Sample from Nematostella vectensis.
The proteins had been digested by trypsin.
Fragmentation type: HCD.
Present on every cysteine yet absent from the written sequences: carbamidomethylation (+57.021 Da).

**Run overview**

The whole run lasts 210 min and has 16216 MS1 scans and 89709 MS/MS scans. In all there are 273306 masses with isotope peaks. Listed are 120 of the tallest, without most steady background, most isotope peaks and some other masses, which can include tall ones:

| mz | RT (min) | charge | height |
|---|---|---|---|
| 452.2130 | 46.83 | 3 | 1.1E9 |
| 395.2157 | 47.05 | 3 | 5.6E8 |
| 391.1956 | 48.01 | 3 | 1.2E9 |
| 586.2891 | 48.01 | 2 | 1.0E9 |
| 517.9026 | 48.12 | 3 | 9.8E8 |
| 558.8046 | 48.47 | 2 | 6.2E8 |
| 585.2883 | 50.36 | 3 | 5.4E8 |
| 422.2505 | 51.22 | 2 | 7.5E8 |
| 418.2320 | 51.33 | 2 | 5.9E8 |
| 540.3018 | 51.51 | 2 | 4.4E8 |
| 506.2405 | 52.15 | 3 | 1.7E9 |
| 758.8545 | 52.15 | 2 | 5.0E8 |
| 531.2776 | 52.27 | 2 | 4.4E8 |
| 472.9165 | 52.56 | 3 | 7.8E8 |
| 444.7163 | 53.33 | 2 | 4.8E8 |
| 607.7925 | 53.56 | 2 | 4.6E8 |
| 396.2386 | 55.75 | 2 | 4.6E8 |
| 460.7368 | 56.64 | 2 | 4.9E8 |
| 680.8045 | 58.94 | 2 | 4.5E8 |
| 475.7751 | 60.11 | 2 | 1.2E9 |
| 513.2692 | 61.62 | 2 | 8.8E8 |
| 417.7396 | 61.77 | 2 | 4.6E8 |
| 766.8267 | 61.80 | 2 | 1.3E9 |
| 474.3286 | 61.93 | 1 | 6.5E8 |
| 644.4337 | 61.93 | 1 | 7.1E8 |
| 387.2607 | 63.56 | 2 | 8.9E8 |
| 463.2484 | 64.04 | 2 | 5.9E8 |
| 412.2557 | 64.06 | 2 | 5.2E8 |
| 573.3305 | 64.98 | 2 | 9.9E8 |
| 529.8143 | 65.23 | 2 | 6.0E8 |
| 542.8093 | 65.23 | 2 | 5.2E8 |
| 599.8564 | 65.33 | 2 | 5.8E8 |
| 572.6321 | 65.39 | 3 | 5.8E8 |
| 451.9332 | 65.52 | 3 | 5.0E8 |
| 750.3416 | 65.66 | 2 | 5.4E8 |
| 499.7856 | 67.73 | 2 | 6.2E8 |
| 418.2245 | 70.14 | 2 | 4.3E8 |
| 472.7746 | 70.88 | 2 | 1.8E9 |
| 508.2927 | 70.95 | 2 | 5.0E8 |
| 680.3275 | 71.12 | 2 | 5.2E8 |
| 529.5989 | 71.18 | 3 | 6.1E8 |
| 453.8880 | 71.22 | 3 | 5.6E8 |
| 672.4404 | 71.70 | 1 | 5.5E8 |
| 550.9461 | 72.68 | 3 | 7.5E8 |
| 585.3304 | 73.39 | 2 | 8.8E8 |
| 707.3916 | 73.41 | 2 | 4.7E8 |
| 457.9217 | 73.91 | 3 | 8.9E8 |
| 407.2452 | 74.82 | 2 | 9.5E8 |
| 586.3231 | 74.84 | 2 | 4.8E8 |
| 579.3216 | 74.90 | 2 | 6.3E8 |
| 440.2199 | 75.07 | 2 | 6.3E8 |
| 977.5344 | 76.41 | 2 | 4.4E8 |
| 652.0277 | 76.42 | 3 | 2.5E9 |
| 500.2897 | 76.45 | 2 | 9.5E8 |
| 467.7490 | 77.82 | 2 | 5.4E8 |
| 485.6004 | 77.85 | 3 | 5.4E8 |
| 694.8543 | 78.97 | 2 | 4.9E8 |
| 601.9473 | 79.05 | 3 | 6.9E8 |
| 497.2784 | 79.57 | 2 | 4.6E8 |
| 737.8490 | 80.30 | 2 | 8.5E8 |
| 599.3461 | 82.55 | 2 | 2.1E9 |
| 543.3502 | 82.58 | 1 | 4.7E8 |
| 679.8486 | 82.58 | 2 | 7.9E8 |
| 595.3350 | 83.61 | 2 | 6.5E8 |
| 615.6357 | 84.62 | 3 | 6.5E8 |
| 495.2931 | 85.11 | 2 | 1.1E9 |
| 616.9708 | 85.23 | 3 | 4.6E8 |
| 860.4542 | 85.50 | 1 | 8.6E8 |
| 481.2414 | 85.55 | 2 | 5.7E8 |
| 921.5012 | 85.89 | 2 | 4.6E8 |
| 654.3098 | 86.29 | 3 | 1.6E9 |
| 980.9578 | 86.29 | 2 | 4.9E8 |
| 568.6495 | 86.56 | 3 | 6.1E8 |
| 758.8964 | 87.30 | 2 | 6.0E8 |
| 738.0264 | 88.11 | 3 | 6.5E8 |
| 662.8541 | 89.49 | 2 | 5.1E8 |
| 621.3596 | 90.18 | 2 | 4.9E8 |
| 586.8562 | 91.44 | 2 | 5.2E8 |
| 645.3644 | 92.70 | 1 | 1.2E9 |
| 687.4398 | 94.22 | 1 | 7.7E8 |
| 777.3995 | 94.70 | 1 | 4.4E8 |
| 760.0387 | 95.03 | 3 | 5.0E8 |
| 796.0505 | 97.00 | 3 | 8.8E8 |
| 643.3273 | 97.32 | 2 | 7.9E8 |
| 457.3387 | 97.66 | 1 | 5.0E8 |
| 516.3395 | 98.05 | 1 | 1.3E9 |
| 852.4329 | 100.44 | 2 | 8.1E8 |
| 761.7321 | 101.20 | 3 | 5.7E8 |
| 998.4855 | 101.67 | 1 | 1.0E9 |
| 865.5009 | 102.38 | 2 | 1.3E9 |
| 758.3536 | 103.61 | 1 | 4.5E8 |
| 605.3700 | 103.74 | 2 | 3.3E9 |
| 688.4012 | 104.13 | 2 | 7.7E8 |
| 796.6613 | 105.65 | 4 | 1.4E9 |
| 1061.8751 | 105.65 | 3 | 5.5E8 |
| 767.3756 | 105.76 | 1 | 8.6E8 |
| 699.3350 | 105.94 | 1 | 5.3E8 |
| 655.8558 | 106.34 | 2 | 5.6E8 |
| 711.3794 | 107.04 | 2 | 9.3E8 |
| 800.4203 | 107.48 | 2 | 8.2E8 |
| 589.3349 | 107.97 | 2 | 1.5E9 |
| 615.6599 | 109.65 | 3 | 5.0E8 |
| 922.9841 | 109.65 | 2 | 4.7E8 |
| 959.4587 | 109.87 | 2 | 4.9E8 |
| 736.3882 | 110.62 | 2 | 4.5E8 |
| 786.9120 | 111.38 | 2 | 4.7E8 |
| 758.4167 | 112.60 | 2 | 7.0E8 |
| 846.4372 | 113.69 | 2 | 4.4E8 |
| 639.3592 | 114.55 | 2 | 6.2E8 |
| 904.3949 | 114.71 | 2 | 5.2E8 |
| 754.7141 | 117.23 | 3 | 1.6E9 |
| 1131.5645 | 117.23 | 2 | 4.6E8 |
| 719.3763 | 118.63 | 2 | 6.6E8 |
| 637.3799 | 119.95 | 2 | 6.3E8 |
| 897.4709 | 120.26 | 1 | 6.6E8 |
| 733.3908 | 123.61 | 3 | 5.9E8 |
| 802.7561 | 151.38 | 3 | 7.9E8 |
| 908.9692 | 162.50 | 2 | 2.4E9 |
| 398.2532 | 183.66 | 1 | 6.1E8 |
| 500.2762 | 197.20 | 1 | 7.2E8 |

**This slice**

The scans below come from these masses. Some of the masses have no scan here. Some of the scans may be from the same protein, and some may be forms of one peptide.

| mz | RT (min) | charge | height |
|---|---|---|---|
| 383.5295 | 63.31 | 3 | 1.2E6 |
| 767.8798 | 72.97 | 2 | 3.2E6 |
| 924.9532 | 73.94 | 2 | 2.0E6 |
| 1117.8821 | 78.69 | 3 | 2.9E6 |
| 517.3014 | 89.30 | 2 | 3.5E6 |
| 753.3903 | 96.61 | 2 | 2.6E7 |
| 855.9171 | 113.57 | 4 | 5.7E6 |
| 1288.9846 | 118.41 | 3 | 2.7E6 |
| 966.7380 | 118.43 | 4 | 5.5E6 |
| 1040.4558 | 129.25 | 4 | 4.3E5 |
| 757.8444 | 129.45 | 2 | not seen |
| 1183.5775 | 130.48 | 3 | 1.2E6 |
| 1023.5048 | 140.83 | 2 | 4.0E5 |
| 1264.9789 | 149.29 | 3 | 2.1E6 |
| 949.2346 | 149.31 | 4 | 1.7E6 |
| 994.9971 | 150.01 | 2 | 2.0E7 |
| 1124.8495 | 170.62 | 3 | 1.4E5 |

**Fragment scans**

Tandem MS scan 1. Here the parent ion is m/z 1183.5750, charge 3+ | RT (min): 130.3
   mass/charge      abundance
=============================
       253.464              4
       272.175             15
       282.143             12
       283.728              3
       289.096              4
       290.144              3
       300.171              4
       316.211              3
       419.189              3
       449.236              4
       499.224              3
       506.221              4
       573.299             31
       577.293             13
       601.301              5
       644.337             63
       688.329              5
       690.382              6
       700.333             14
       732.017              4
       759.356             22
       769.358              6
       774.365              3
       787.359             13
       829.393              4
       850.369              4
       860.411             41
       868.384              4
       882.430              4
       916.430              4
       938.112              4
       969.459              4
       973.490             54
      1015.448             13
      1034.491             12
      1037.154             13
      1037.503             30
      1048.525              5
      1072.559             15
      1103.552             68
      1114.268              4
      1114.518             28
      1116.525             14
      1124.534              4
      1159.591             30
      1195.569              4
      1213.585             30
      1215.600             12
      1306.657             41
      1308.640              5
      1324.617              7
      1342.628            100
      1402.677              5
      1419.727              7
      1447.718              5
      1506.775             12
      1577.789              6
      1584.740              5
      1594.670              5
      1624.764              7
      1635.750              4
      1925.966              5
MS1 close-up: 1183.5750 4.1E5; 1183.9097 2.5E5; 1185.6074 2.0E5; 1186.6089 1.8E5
Interpreted peaks: 290.144 -> y2; 573.299 -> y5; 644.337 -> y6; 759.356 -> y7; 860.411 -> y8; 973.490 -> y9; 1072.559 -> y10; 1159.591 -> y11; 1306.657 -> y12; 1419.727 -> y13; 1506.775 -> y14; 1577.789 -> y15; 1103.552 -> y21(2+); 868.384 -> b8; 1015.448 -> b9; 1114.518 -> b10; 1213.585 -> b11; 1342.628 -> b12; 850.369 -> b8-H2O; 499.224 -> b9-H2O(2+); 1195.569 -> b11-H2O; 1324.617 -> b12-H2O; 282.143 -> int PPS; 419.189 -> int PSYA; 506.221 -> int PSYAS; 688.329 -> int PNETFV
First choice: SHTTPNETFVVEPPSPSYASLFSVITDAPSVDR at M+1 (0.99)
From: MPN domain-containing protein (NEMVEDRAFT_v1g93668, A7RU83)

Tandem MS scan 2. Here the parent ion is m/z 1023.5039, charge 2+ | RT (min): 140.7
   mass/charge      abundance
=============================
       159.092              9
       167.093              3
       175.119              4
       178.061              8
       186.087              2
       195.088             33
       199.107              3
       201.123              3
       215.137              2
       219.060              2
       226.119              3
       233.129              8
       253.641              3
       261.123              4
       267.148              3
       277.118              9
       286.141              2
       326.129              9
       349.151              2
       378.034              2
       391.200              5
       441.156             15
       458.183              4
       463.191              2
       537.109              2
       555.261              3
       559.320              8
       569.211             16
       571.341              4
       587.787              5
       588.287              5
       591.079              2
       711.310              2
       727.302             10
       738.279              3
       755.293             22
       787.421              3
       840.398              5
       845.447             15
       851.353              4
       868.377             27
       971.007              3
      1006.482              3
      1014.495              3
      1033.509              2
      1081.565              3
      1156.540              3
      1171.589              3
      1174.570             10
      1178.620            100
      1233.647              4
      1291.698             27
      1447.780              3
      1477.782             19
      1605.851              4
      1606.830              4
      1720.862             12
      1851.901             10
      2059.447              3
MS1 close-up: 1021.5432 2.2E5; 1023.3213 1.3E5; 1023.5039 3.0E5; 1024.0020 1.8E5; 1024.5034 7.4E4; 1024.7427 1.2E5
Interpreted peaks: 175.119 -> y1; 559.320 -> y5; 787.421 -> y7; 1081.565 -> y9; 1178.620 -> y10; 1291.698 -> y11; 1477.782 -> y12; 1605.851 -> y13; 1720.862 -> y14; 1851.901 -> y15; 195.088 -> b2; 326.129 -> b3; 441.156 -> b4; 569.211 -> b5; 755.293 -> b6; 868.377 -> b7; 738.279 -> b6-NH3; 851.353 -> b7-NH3; 167.093 -> a2; 727.302 -> a6; 1014.495 -> prec-H2O(2+); 159.092 -> imm W
First choice: GHMDQWLPFFVEAALER (0.99)
From: Importin N-terminal domain-containing protein (NEMVEDRAFT_v1g177781, A7RH01)

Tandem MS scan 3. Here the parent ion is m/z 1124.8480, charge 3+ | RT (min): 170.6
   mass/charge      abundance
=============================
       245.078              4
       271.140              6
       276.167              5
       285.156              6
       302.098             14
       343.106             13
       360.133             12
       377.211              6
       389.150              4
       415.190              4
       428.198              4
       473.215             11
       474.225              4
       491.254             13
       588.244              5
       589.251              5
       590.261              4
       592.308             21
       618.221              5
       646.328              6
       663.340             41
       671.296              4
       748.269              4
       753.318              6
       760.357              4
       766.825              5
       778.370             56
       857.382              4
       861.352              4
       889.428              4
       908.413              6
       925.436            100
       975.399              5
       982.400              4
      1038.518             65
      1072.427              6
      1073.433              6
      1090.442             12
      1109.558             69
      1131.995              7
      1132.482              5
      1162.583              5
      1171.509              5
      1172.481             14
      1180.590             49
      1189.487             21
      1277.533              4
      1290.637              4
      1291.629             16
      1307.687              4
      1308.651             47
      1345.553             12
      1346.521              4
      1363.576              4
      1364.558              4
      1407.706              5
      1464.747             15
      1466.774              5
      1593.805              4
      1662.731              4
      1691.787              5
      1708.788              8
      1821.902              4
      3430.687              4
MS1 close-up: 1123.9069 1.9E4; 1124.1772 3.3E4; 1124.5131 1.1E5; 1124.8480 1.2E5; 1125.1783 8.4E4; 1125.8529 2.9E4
Interpreted peaks: 276.167 -> y2; 377.211 -> y3; 491.254 -> y4; 592.308 -> y5; 663.340 -> y6; 778.370 -> y7; 925.436 -> y8; 1038.518 -> y9; 1109.558 -> y10; 1180.590 -> y11; 1308.651 -> y12; 1407.706 -> y13; 1464.747 -> y14; 1593.805 -> y15; 1708.788 -> y16; 1821.902 -> y17; 360.133 -> b3; 473.215 -> b4; 588.244 -> b5; 748.269 -> b6; 861.352 -> b7; 975.399 -> b8; 1090.442 -> b9; 1189.487 -> b10; 1363.576 -> b12; 1662.731 -> b14; 474.225 -> y4-NH3; 646.328 -> y6-NH3; 760.357 -> y7-H2O; 908.413 -> y8-NH3; 1162.583 -> y11-H2O; 1290.637 -> y12-H2O; 1291.629 -> y12-NH3; 1691.787 -> y16-NH3; 343.106 -> b3-NH3; 1072.427 -> b9-H2O; 1171.509 -> b10-H2O; 1172.481 -> b10-NH3; 1345.553 -> b12-H2O; 1346.521 -> b12-NH3; 245.078 -> int DE; 271.140 -> int QAA; 285.156 -> int GVQ; 302.098 -> int DEG; 389.150 -> int IDC; 589.251 -> b5 iso1; 1073.433 -> b9-H2O iso1
First choice: QCAIDCLNDVSSWLDEGVQAAIFDATNTTR at M+2 (0.99)
From: 6-phosphofructo-2-kinase domain-containing protein (NEMVEDRAFT_v1g172607, A7SNT5)

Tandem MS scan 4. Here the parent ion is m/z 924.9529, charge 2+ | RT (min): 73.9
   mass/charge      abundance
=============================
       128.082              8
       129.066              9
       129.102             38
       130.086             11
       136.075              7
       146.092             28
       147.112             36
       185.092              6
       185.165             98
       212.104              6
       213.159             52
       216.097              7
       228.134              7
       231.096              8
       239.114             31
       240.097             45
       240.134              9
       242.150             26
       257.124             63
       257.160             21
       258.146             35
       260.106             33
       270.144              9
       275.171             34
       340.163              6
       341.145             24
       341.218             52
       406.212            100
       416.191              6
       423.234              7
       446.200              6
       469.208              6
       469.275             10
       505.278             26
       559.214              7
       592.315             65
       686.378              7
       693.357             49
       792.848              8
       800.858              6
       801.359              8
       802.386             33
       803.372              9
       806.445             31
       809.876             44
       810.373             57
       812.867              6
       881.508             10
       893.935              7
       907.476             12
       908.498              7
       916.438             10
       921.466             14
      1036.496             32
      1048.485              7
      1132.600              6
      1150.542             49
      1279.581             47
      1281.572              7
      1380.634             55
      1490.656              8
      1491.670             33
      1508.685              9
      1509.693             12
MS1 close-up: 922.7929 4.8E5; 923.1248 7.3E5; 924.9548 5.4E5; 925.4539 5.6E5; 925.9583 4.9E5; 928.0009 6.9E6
Interpreted peaks: 147.112 -> y1; 275.171 -> y2; 406.212 -> y3; 505.278 -> y4; 592.315 -> y5; 693.357 -> y6; 806.445 -> y7; 921.466 -> y8; 1036.496 -> y9; 1150.542 -> y10; 1279.581 -> y11; 1380.634 -> y12; 1508.685 -> y13; 213.159 -> b2; 341.218 -> b3; 469.275 -> b4; 129.102 -> y1-H2O; 130.086 -> y1-NH3; 257.160 -> y2-H2O; 258.146 -> y2-NH3; 1490.656 -> y13-H2O; 1491.670 -> y13-NH3; 809.876 -> y14-H2O(2+); 810.373 -> y14-NH3(2+); 185.165 -> a2; 916.438 -> prec-NH3(2+); 231.096 -> int TE; 242.150 -> int IQ; 257.124 -> int QQ; 260.106 -> int MQ; 1509.693 -> y13 iso1
First choice: VIQQTENDDLTSVMQK (0.99)
From: Importin N-terminal domain-containing protein (NEMVEDRAFT_v1g177781, A7RH01)

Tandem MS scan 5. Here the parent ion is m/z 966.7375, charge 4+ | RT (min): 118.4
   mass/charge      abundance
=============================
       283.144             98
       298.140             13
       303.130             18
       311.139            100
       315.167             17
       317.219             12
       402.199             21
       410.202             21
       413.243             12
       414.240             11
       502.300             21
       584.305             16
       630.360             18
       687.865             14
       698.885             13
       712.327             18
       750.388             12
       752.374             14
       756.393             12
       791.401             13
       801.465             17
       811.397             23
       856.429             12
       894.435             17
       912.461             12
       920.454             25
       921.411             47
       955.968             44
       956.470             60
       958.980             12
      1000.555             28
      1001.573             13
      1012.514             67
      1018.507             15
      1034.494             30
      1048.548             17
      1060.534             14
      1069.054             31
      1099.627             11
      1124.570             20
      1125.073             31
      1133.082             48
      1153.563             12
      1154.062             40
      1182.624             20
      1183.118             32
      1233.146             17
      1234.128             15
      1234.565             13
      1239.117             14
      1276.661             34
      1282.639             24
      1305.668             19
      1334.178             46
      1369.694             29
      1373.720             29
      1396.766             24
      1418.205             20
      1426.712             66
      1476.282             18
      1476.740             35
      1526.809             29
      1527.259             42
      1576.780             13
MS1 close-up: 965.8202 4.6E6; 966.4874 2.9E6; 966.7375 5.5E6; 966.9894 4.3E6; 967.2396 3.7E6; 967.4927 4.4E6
Interpreted peaks: 630.360 -> y6; 1048.548 -> y9; 1276.661 -> y11; 1373.720 -> y12; 791.401 -> y14(2+); 920.454 -> y16(2+); 955.968 -> y17(2+); 1012.514 -> y18(2+); 1069.054 -> y19(2+); 1133.082 -> y20(2+); 1182.624 -> y21(2+); 1233.146 -> y22(2+); 1334.178 -> y24(2+); 1369.694 -> y25(2+); 1426.712 -> y26(2+); 311.139 -> b2; 410.202 -> b3; 712.327 -> b7; 811.397 -> b8; 912.461 -> b9; 315.167 -> y3-NH3; 1060.534 -> y19-NH3(2+); 1124.570 -> y20-NH3(2+); 1418.205 -> y26-NH3(2+); 894.435 -> b9-H2O; 283.144 -> a2; 303.130 -> int SSGA; 956.470 -> y17(2+) iso1; 1125.073 -> y20-NH3(2+) iso1; 1183.118 -> y21(2+) iso1
First choice: YFVSSGAVTVNADSTVQILAEEAHPLDRFDVQAANK at M+1 (0.90) / YFVSSGAVTVN(+0.98)ADSTVQILAEEAHPLDRFDVQAANK (0.10)
From: ATP synthase F(1) complex subunit delta, mitochondrial (NEMVEDRAFT_v1g186353, A7S6P8)

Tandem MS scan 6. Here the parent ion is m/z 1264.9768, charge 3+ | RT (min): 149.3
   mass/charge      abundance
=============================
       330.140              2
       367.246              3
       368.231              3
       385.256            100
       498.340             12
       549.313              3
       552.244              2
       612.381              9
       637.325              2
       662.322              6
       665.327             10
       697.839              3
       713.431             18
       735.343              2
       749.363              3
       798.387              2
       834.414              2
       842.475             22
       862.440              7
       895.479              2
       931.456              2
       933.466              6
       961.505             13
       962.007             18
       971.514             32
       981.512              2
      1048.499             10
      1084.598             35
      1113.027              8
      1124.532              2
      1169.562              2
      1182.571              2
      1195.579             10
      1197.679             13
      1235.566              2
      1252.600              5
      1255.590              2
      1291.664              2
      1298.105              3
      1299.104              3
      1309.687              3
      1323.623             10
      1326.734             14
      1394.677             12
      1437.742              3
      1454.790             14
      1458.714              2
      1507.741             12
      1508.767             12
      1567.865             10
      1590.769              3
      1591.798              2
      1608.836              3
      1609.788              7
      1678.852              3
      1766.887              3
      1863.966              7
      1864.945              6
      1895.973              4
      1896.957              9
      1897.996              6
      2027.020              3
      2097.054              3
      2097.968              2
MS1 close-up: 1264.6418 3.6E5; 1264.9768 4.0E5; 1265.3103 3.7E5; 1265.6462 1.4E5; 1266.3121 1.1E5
Interpreted peaks: 385.256 -> y3; 498.340 -> y4; 612.381 -> y5; 713.431 -> y6; 842.475 -> y7; 971.514 -> y8; 1084.598 -> y9; 1197.679 -> y10; 1326.734 -> y11; 1454.790 -> y12; 1567.865 -> y13; 2097.054 -> y18; 749.363 -> b7; 862.440 -> b8; 933.466 -> b9; 1048.499 -> b10; 1195.579 -> b11; 1252.600 -> b12; 1323.623 -> b13; 662.322 -> b13(2+); 1394.677 -> b14; 697.839 -> b14(2+); 1507.741 -> b15; 1766.887 -> b18; 1113.027 -> b22(2+); 1169.562 -> b23(2+); 1298.105 -> b25(2+); 1590.769 -> b30(2+); 367.246 -> y3-H2O; 368.231 -> y3-NH3; 1309.687 -> y11-NH3; 1437.742 -> y12-NH3; 1235.566 -> b12-NH3; 1591.798 -> b16-NH3; 330.140 -> int SNQ
First choice: VVDNPSHLADFGAALTSAESNQLQEILEETNIPIR at M+1 (0.95)
From: endopeptidase La (NEMVEDRAFT_v1g136650, A7SXE9)

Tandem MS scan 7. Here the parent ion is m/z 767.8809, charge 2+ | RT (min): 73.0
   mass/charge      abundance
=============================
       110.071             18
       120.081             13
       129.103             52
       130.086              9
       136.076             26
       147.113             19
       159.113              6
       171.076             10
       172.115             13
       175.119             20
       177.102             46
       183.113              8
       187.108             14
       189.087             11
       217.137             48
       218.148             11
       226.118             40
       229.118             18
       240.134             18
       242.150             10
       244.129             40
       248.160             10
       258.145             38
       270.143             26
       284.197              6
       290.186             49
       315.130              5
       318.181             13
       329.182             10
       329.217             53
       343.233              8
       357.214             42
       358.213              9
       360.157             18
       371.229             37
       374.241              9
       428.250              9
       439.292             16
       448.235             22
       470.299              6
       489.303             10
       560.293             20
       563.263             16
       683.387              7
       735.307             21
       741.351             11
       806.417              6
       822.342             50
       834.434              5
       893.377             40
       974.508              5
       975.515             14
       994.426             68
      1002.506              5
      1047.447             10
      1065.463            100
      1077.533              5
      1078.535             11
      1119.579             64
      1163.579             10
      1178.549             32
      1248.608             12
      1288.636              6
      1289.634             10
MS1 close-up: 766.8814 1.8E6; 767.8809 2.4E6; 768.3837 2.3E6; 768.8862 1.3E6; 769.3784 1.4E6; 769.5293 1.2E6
Interpreted peaks: 175.119 -> y1; 448.235 -> y3; 563.263 -> y4; 735.307 -> y6; 822.342 -> y7; 893.377 -> y8; 994.426 -> y9; 1065.463 -> y10; 1178.549 -> y11; 187.108 -> b2; 244.129 -> b3; 357.214 -> b4; 470.299 -> b5; 1047.447 -> y10-H2O; 226.118 -> b3-H2O; 159.113 -> a2; 329.217 -> a4; 240.134 -> int SGL-H2O; 258.145 -> int SGL; 284.197 -> int GLI; 371.229 -> int SGLI
First choice: VSGLIATASGDDCIR (0.99)
From: Probable cytosolic iron-sulfur protein assembly protein CIAO1 homolog (v1g226592, A7RWD2)

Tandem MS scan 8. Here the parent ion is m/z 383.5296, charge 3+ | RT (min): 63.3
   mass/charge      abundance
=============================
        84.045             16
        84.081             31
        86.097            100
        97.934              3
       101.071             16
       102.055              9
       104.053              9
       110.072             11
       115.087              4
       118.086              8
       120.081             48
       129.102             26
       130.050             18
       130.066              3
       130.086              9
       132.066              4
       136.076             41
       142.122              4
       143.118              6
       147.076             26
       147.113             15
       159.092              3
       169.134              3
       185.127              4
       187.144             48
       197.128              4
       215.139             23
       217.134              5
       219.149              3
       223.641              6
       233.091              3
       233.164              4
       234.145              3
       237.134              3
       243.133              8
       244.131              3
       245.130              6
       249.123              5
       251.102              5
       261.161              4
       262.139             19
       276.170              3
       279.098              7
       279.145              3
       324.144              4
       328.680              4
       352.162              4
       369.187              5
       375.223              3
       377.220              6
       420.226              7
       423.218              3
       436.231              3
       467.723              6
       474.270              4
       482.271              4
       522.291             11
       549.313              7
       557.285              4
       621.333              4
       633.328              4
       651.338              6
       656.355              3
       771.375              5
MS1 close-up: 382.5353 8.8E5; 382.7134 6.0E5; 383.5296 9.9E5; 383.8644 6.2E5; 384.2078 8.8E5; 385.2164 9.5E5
Interpreted peaks: 147.113 -> y1; 234.145 -> y2; 420.226 -> y3; 557.285 -> y4; 279.145 -> y4(2+); 656.355 -> y5; 328.680 -> y5(2+); 771.375 -> y6; 467.723 -> y7(2+); 215.139 -> b2; 129.102 -> y1-H2O; 130.086 -> y1-NH3; 197.128 -> b2-H2O; 187.144 -> a2; 237.134 -> int VH; 251.102 -> int YD-CO; 279.098 -> int YD; 324.144 -> int HW; 352.162 -> int DVH; 84.081 -> imm K-NH3; 86.097 -> imm L/I; 110.072 -> imm H; 136.076 -> imm Y; 159.092 -> imm W
First choice: TIYDVHWSK (0.99)
From: Probable cytosolic iron-sulfur protein assembly protein CIAO1 homolog (v1g226592, A7RWD2)

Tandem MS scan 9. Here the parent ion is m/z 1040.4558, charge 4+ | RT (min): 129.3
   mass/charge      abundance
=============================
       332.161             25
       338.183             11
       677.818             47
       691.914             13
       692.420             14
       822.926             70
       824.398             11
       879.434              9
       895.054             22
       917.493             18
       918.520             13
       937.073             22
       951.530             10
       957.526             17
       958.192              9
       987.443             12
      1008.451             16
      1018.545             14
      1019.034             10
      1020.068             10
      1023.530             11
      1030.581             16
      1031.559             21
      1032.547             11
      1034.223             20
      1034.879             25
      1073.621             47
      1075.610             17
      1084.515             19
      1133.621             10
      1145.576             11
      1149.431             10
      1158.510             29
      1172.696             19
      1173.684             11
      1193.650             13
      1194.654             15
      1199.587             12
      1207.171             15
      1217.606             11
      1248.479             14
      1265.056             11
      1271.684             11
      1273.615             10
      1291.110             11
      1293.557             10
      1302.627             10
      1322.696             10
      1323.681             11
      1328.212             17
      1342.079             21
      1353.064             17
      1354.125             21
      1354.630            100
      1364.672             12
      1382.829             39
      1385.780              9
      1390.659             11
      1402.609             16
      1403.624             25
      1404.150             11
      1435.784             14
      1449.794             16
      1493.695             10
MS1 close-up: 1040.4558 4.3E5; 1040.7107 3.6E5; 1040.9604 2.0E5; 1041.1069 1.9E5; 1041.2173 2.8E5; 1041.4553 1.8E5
Interpreted peaks: 338.183 -> y2; 987.443 -> y7; 1158.510 -> y9; 1354.630 -> y11; 677.818 -> y11(2+); 1149.431 -> b12; 1353.064 -> b27(2+); 1402.609 -> b28(2+); 1493.695 -> y13-NH3
First choice: GMFHGGDSDSTGVMAGAWWGALHGFDGVPVGNYEEVEYR at M+1 (0.60) / other (0.40)
From: ADP-ribosylhydrolase ARH1 (NEMVEDRAFT_v1g235880, A7SS51), if the peptide is right

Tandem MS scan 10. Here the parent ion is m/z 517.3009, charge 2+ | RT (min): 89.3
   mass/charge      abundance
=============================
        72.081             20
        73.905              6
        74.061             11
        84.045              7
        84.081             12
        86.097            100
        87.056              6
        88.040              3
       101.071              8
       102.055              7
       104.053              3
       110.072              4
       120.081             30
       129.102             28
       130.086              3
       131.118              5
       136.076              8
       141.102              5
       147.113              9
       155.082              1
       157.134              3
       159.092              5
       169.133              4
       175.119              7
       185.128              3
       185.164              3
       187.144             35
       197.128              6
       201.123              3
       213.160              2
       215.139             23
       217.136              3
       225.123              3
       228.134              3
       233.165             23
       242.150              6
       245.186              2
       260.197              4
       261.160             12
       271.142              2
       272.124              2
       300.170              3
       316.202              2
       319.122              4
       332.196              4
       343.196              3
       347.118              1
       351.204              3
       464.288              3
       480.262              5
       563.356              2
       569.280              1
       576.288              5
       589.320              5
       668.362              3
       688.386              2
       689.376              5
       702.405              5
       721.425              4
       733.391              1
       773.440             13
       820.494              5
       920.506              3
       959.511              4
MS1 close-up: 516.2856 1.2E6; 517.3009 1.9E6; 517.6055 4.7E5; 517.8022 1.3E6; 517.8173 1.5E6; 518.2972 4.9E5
Interpreted peaks: 147.113 -> y1; 260.197 -> y2; 589.320 -> y5; 702.405 -> y6; 773.440 -> y7; 920.506 -> y8; 261.160 -> b2; 332.196 -> b3; 129.102 -> y1-H2O; 130.086 -> y1-NH3; 233.165 -> a2; 157.134 -> int AI-CO; 185.128 -> int AI; 84.045 -> imm E-H2O; 84.081 -> imm K-NH3; 86.097 -> imm L/I; 102.055 -> imm E; 120.081 -> imm F
First choice: IFAIAEELK (0.99)
From: MPN domain-containing protein (NEMVEDRAFT_v1g93668, A7RU83)

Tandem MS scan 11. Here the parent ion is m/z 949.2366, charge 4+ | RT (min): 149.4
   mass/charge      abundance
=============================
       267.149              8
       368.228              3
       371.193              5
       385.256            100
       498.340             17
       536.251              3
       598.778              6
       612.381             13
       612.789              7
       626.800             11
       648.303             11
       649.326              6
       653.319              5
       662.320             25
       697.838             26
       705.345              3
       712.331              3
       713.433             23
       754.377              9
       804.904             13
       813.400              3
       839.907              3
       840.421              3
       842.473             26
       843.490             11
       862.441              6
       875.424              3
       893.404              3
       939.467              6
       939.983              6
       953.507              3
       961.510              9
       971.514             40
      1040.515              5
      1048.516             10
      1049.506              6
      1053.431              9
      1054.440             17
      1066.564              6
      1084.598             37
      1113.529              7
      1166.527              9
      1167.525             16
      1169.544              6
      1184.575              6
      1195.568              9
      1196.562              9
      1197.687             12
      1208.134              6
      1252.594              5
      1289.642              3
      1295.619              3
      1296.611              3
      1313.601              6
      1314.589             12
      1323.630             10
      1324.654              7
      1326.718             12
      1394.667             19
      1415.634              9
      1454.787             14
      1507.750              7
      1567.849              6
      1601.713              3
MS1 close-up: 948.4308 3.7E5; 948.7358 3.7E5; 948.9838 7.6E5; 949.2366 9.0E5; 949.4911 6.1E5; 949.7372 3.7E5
Interpreted peaks: 385.256 -> y3; 498.340 -> y4; 612.381 -> y5; 713.433 -> y6; 842.473 -> y7; 971.514 -> y8; 1084.598 -> y9; 1197.687 -> y10; 1326.718 -> y11; 1454.787 -> y12; 862.441 -> b8; 1195.568 -> b11; 1252.594 -> b12; 626.800 -> b12(2+); 1323.630 -> b13; 662.320 -> b13(2+); 1394.667 -> b14; 697.838 -> b14(2+); 1507.750 -> b15; 754.377 -> b15(2+); 804.904 -> b16(2+); 368.228 -> y3-NH3; 953.507 -> y8-H2O; 653.319 -> b13-H2O(2+); 839.907 -> b17-NH3(2+); 875.424 -> b18-NH3(2+); 371.193 -> int LQE; 1196.562 -> b11 iso1
First choice: VVDNPSHLADFGAALTSAESNQLQEILEETNIPIR at M+2 (0.90) / VVDNPSHLADFGAALTSAESN(+0.98)QLQEILEETNIPIR at M+1 (0.05)
From: endopeptidase La (NEMVEDRAFT_v1g136650, A7SXE9)

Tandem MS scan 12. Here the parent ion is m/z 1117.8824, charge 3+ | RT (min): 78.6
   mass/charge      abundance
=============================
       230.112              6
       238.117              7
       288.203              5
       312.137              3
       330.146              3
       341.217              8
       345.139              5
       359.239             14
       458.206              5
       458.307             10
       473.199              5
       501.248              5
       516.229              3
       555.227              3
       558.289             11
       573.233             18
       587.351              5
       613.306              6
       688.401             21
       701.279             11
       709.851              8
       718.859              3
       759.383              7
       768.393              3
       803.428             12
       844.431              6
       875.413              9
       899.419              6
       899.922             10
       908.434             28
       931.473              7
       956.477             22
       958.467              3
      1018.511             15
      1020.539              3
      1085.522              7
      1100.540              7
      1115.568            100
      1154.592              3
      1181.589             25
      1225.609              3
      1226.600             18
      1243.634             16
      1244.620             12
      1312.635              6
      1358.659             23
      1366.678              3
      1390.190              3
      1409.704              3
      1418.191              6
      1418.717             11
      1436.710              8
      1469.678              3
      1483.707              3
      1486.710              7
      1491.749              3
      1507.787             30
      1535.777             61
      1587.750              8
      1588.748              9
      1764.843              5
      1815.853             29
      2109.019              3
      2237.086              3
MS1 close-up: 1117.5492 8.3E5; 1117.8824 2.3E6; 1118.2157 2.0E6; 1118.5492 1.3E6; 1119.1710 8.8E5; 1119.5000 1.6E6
Interpreted peaks: none made
First choice: unidentified

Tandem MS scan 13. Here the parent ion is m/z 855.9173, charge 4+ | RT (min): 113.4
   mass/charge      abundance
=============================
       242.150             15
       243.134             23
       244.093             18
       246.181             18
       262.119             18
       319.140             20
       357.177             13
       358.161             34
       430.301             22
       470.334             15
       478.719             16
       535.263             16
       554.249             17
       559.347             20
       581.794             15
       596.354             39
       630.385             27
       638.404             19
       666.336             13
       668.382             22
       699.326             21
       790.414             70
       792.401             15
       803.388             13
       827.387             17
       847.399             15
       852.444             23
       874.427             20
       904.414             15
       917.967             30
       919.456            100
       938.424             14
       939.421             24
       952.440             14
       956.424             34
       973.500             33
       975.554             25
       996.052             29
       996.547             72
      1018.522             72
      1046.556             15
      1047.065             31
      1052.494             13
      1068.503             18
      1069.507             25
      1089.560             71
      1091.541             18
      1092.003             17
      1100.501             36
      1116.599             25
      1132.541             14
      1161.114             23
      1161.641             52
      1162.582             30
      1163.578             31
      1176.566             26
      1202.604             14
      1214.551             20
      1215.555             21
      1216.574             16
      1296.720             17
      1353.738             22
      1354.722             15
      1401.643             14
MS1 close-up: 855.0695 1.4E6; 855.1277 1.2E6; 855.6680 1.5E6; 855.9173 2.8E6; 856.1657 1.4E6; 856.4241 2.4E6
Interpreted peaks: 246.181 -> y2; 430.301 -> y4; 559.347 -> y5; 630.385 -> y6; 790.414 -> y7; 919.456 -> y8; 1018.522 -> y9; 1089.560 -> y10; 1132.541 -> y23(2+); 242.150 -> b2; 699.326 -> b6; 827.387 -> b7; 956.424 -> b8; 1069.507 -> b9; 554.249 -> b5-NH3; 938.424 -> b8-H2O; 939.421 -> b8-NH3; 1052.494 -> b9-NH3; 1100.501 -> b22-H2O(2+)
First choice: QLEEAQQELSGASSEADKASASIAVECAEALVK at M+1 (0.90)
From: ATP synthase F(1) complex subunit delta, mitochondrial (NEMVEDRAFT_v1g186353, A7S6P8)

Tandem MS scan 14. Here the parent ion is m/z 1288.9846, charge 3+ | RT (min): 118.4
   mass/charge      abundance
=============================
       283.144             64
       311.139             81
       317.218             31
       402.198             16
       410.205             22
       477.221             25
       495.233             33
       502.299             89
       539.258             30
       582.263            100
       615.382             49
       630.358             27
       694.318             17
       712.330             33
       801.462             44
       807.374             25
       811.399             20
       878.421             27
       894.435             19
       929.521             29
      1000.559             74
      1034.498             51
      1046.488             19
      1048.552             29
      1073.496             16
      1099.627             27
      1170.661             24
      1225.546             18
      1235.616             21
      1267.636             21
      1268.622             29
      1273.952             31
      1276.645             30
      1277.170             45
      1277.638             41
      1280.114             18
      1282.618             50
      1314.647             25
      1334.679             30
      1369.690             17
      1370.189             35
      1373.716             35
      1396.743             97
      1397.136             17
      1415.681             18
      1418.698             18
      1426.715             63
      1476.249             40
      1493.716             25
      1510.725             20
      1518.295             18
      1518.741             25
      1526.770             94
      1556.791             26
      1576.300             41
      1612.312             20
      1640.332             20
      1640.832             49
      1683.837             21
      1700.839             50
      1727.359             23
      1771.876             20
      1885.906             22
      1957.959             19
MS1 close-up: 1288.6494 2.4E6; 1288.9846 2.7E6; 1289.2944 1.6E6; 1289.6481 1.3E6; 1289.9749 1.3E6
Interpreted peaks: 630.358 -> y6; 1048.552 -> y9; 1373.716 -> y12; 1369.690 -> y25(2+); 1426.715 -> y26(2+); 1476.249 -> y27(2+); 1526.770 -> y28(2+); 1576.300 -> y29(2+); 1640.332 -> y31(2+); 1683.837 -> y32(2+); 1727.359 -> y33(2+); 311.139 -> b2; 410.205 -> b3; 712.330 -> b7; 811.399 -> b8; 694.318 -> b7-H2O; 894.435 -> b9-H2O; 283.144 -> a2; 1370.189 -> y25(2+) iso1; 1640.832 -> y31(2+) iso1
First choice: YFVSSGAVTVNADSTVQILAEEAHPLDRFDVQAANK at M+2 (0.90)
From: ATP synthase F(1) complex subunit delta, mitochondrial (NEMVEDRAFT_v1g186353, A7S6P8)

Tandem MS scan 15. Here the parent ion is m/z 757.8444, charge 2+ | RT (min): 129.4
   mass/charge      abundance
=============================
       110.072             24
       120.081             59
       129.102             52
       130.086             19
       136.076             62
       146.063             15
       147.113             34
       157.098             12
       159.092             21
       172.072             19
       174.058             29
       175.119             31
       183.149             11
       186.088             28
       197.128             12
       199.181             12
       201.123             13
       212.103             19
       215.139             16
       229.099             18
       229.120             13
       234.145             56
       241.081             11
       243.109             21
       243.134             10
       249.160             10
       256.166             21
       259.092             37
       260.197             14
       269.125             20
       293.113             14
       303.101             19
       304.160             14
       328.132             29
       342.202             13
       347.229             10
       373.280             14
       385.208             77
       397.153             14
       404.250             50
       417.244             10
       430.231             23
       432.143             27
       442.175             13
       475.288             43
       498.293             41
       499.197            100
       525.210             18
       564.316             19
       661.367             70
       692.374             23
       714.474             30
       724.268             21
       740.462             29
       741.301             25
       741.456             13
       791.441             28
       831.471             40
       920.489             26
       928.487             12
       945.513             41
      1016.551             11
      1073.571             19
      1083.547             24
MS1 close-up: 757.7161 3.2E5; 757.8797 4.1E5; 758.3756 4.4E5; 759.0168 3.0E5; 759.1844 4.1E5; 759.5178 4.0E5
Interpreted peaks: 175.119 -> y1; 304.160 -> y2; 417.244 -> y3; 564.316 -> y4; 692.374 -> y5; 791.441 -> y6; 920.489 -> y7; 1083.547 -> y8; 174.058 -> b1; 303.101 -> b2; 432.143 -> b3; 146.063 -> a1; 120.081 -> imm F; 136.076 -> imm Y
First choice: (+42.01)-MEEYEVQFLER (0.99)
From: CMP/dCMP-type deaminase domain-containing protein (NEMVEDRAFT_v1g205539, A7S1Z0)

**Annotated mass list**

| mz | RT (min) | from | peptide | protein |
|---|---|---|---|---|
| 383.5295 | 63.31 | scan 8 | TIYDVHWSK | v1g226592 |
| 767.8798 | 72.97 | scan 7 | VSGLIATASGDDCIR | v1g226592 |
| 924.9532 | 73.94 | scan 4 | VIQQTENDDLTSVMQK | Importin N-terminal domain-containing protein (A7RH01) |
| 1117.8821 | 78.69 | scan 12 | unlabelled | - |
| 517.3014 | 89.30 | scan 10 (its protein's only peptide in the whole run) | IFAIAEELK | MPN domain-containing protein (A7RU83) (rests on one peptide) |
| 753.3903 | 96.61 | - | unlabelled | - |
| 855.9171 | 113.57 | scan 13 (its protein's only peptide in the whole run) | QLEEAQQELSGASSEADKASASIAVECAEALVK at M+1 | ATP synthase F(1) complex subunit delta, mitochondrial (A7S6P8) (rests on one peptide) |
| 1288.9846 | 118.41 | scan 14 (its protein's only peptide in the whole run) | YFVSSGAVTVNADSTVQILAEEAHPLDRFDVQAANK at M+2 | ATP synthase F(1) complex subunit delta, mitochondrial (A7S6P8) (rests on one peptide) |
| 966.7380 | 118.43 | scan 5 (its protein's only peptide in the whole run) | YFVSSGAVTVNADSTVQILAEEAHPLDRFDVQAANK at M+1 | ATP synthase F(1) complex subunit delta, mitochondrial (A7S6P8) (rests on one peptide) |
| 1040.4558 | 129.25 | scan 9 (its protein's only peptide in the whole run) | GMFHGGDSDSTGVMAGAWWGALHGFDGVPVGNYEEVEYR at M+1 (uncertain) | ADP-ribosylhydrolase ARH1 (A7SS51), if the peptide is right (rests on one peptide) |
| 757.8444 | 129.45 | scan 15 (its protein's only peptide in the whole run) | (+42.01)-MEEYEVQFLER | CMP/dCMP-type deaminase domain-containing protein (A7S1Z0) (rests on one peptide) |
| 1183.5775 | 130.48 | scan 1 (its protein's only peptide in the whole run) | SHTTPNETFVVEPPSPSYASLFSVITDAPSVDR at M+1 | MPN domain-containing protein (A7RU83) (rests on one peptide) |
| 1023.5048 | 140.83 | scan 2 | GHMDQWLPFFVEAALER | Importin N-terminal domain-containing protein (A7RH01) |
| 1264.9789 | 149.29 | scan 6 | VVDNPSHLADFGAALTSAESNQLQEILEETNIPIR at M+1 | endopeptidase La (A7SXE9) |
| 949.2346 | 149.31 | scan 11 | VVDNPSHLADFGAALTSAESNQLQEILEETNIPIR at M+2 | endopeptidase La (A7SXE9) |
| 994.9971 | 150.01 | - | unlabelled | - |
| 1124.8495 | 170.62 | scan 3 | QCAIDCLNDVSSWLDEGVQAAIFDATNTTR at M+2 | 6-phosphofructo-2-kinase domain-containing protein (A7SNT5) |

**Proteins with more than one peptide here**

- Scans 1 and 10: 2 peptides of MPN domain-containing protein (NEMVEDRAFT_v1g93668, A7RU83). These scans cover residues 97-105 and 193-225 of its 394 residues.
- Scans 2 and 4: 2 peptides of Importin N-terminal domain-containing protein (NEMVEDRAFT_v1g177781, A7RH01). These scans cover residues 510-525 and 714-730 of its 994 residues.
- Scans 5, 13 and 14: 2 peptides of ATP synthase F(1) complex subunit delta, mitochondrial (NEMVEDRAFT_v1g186353, A7S6P8). These scans cover residues 59-127 of its 130 residues.
- Scans 7 and 8: 2 peptides of Probable cytosolic iron-sulfur protein assembly protein CIAO1 homolog (v1g226592, A7RWD2). These scans cover residues 243-266 of its 327 residues.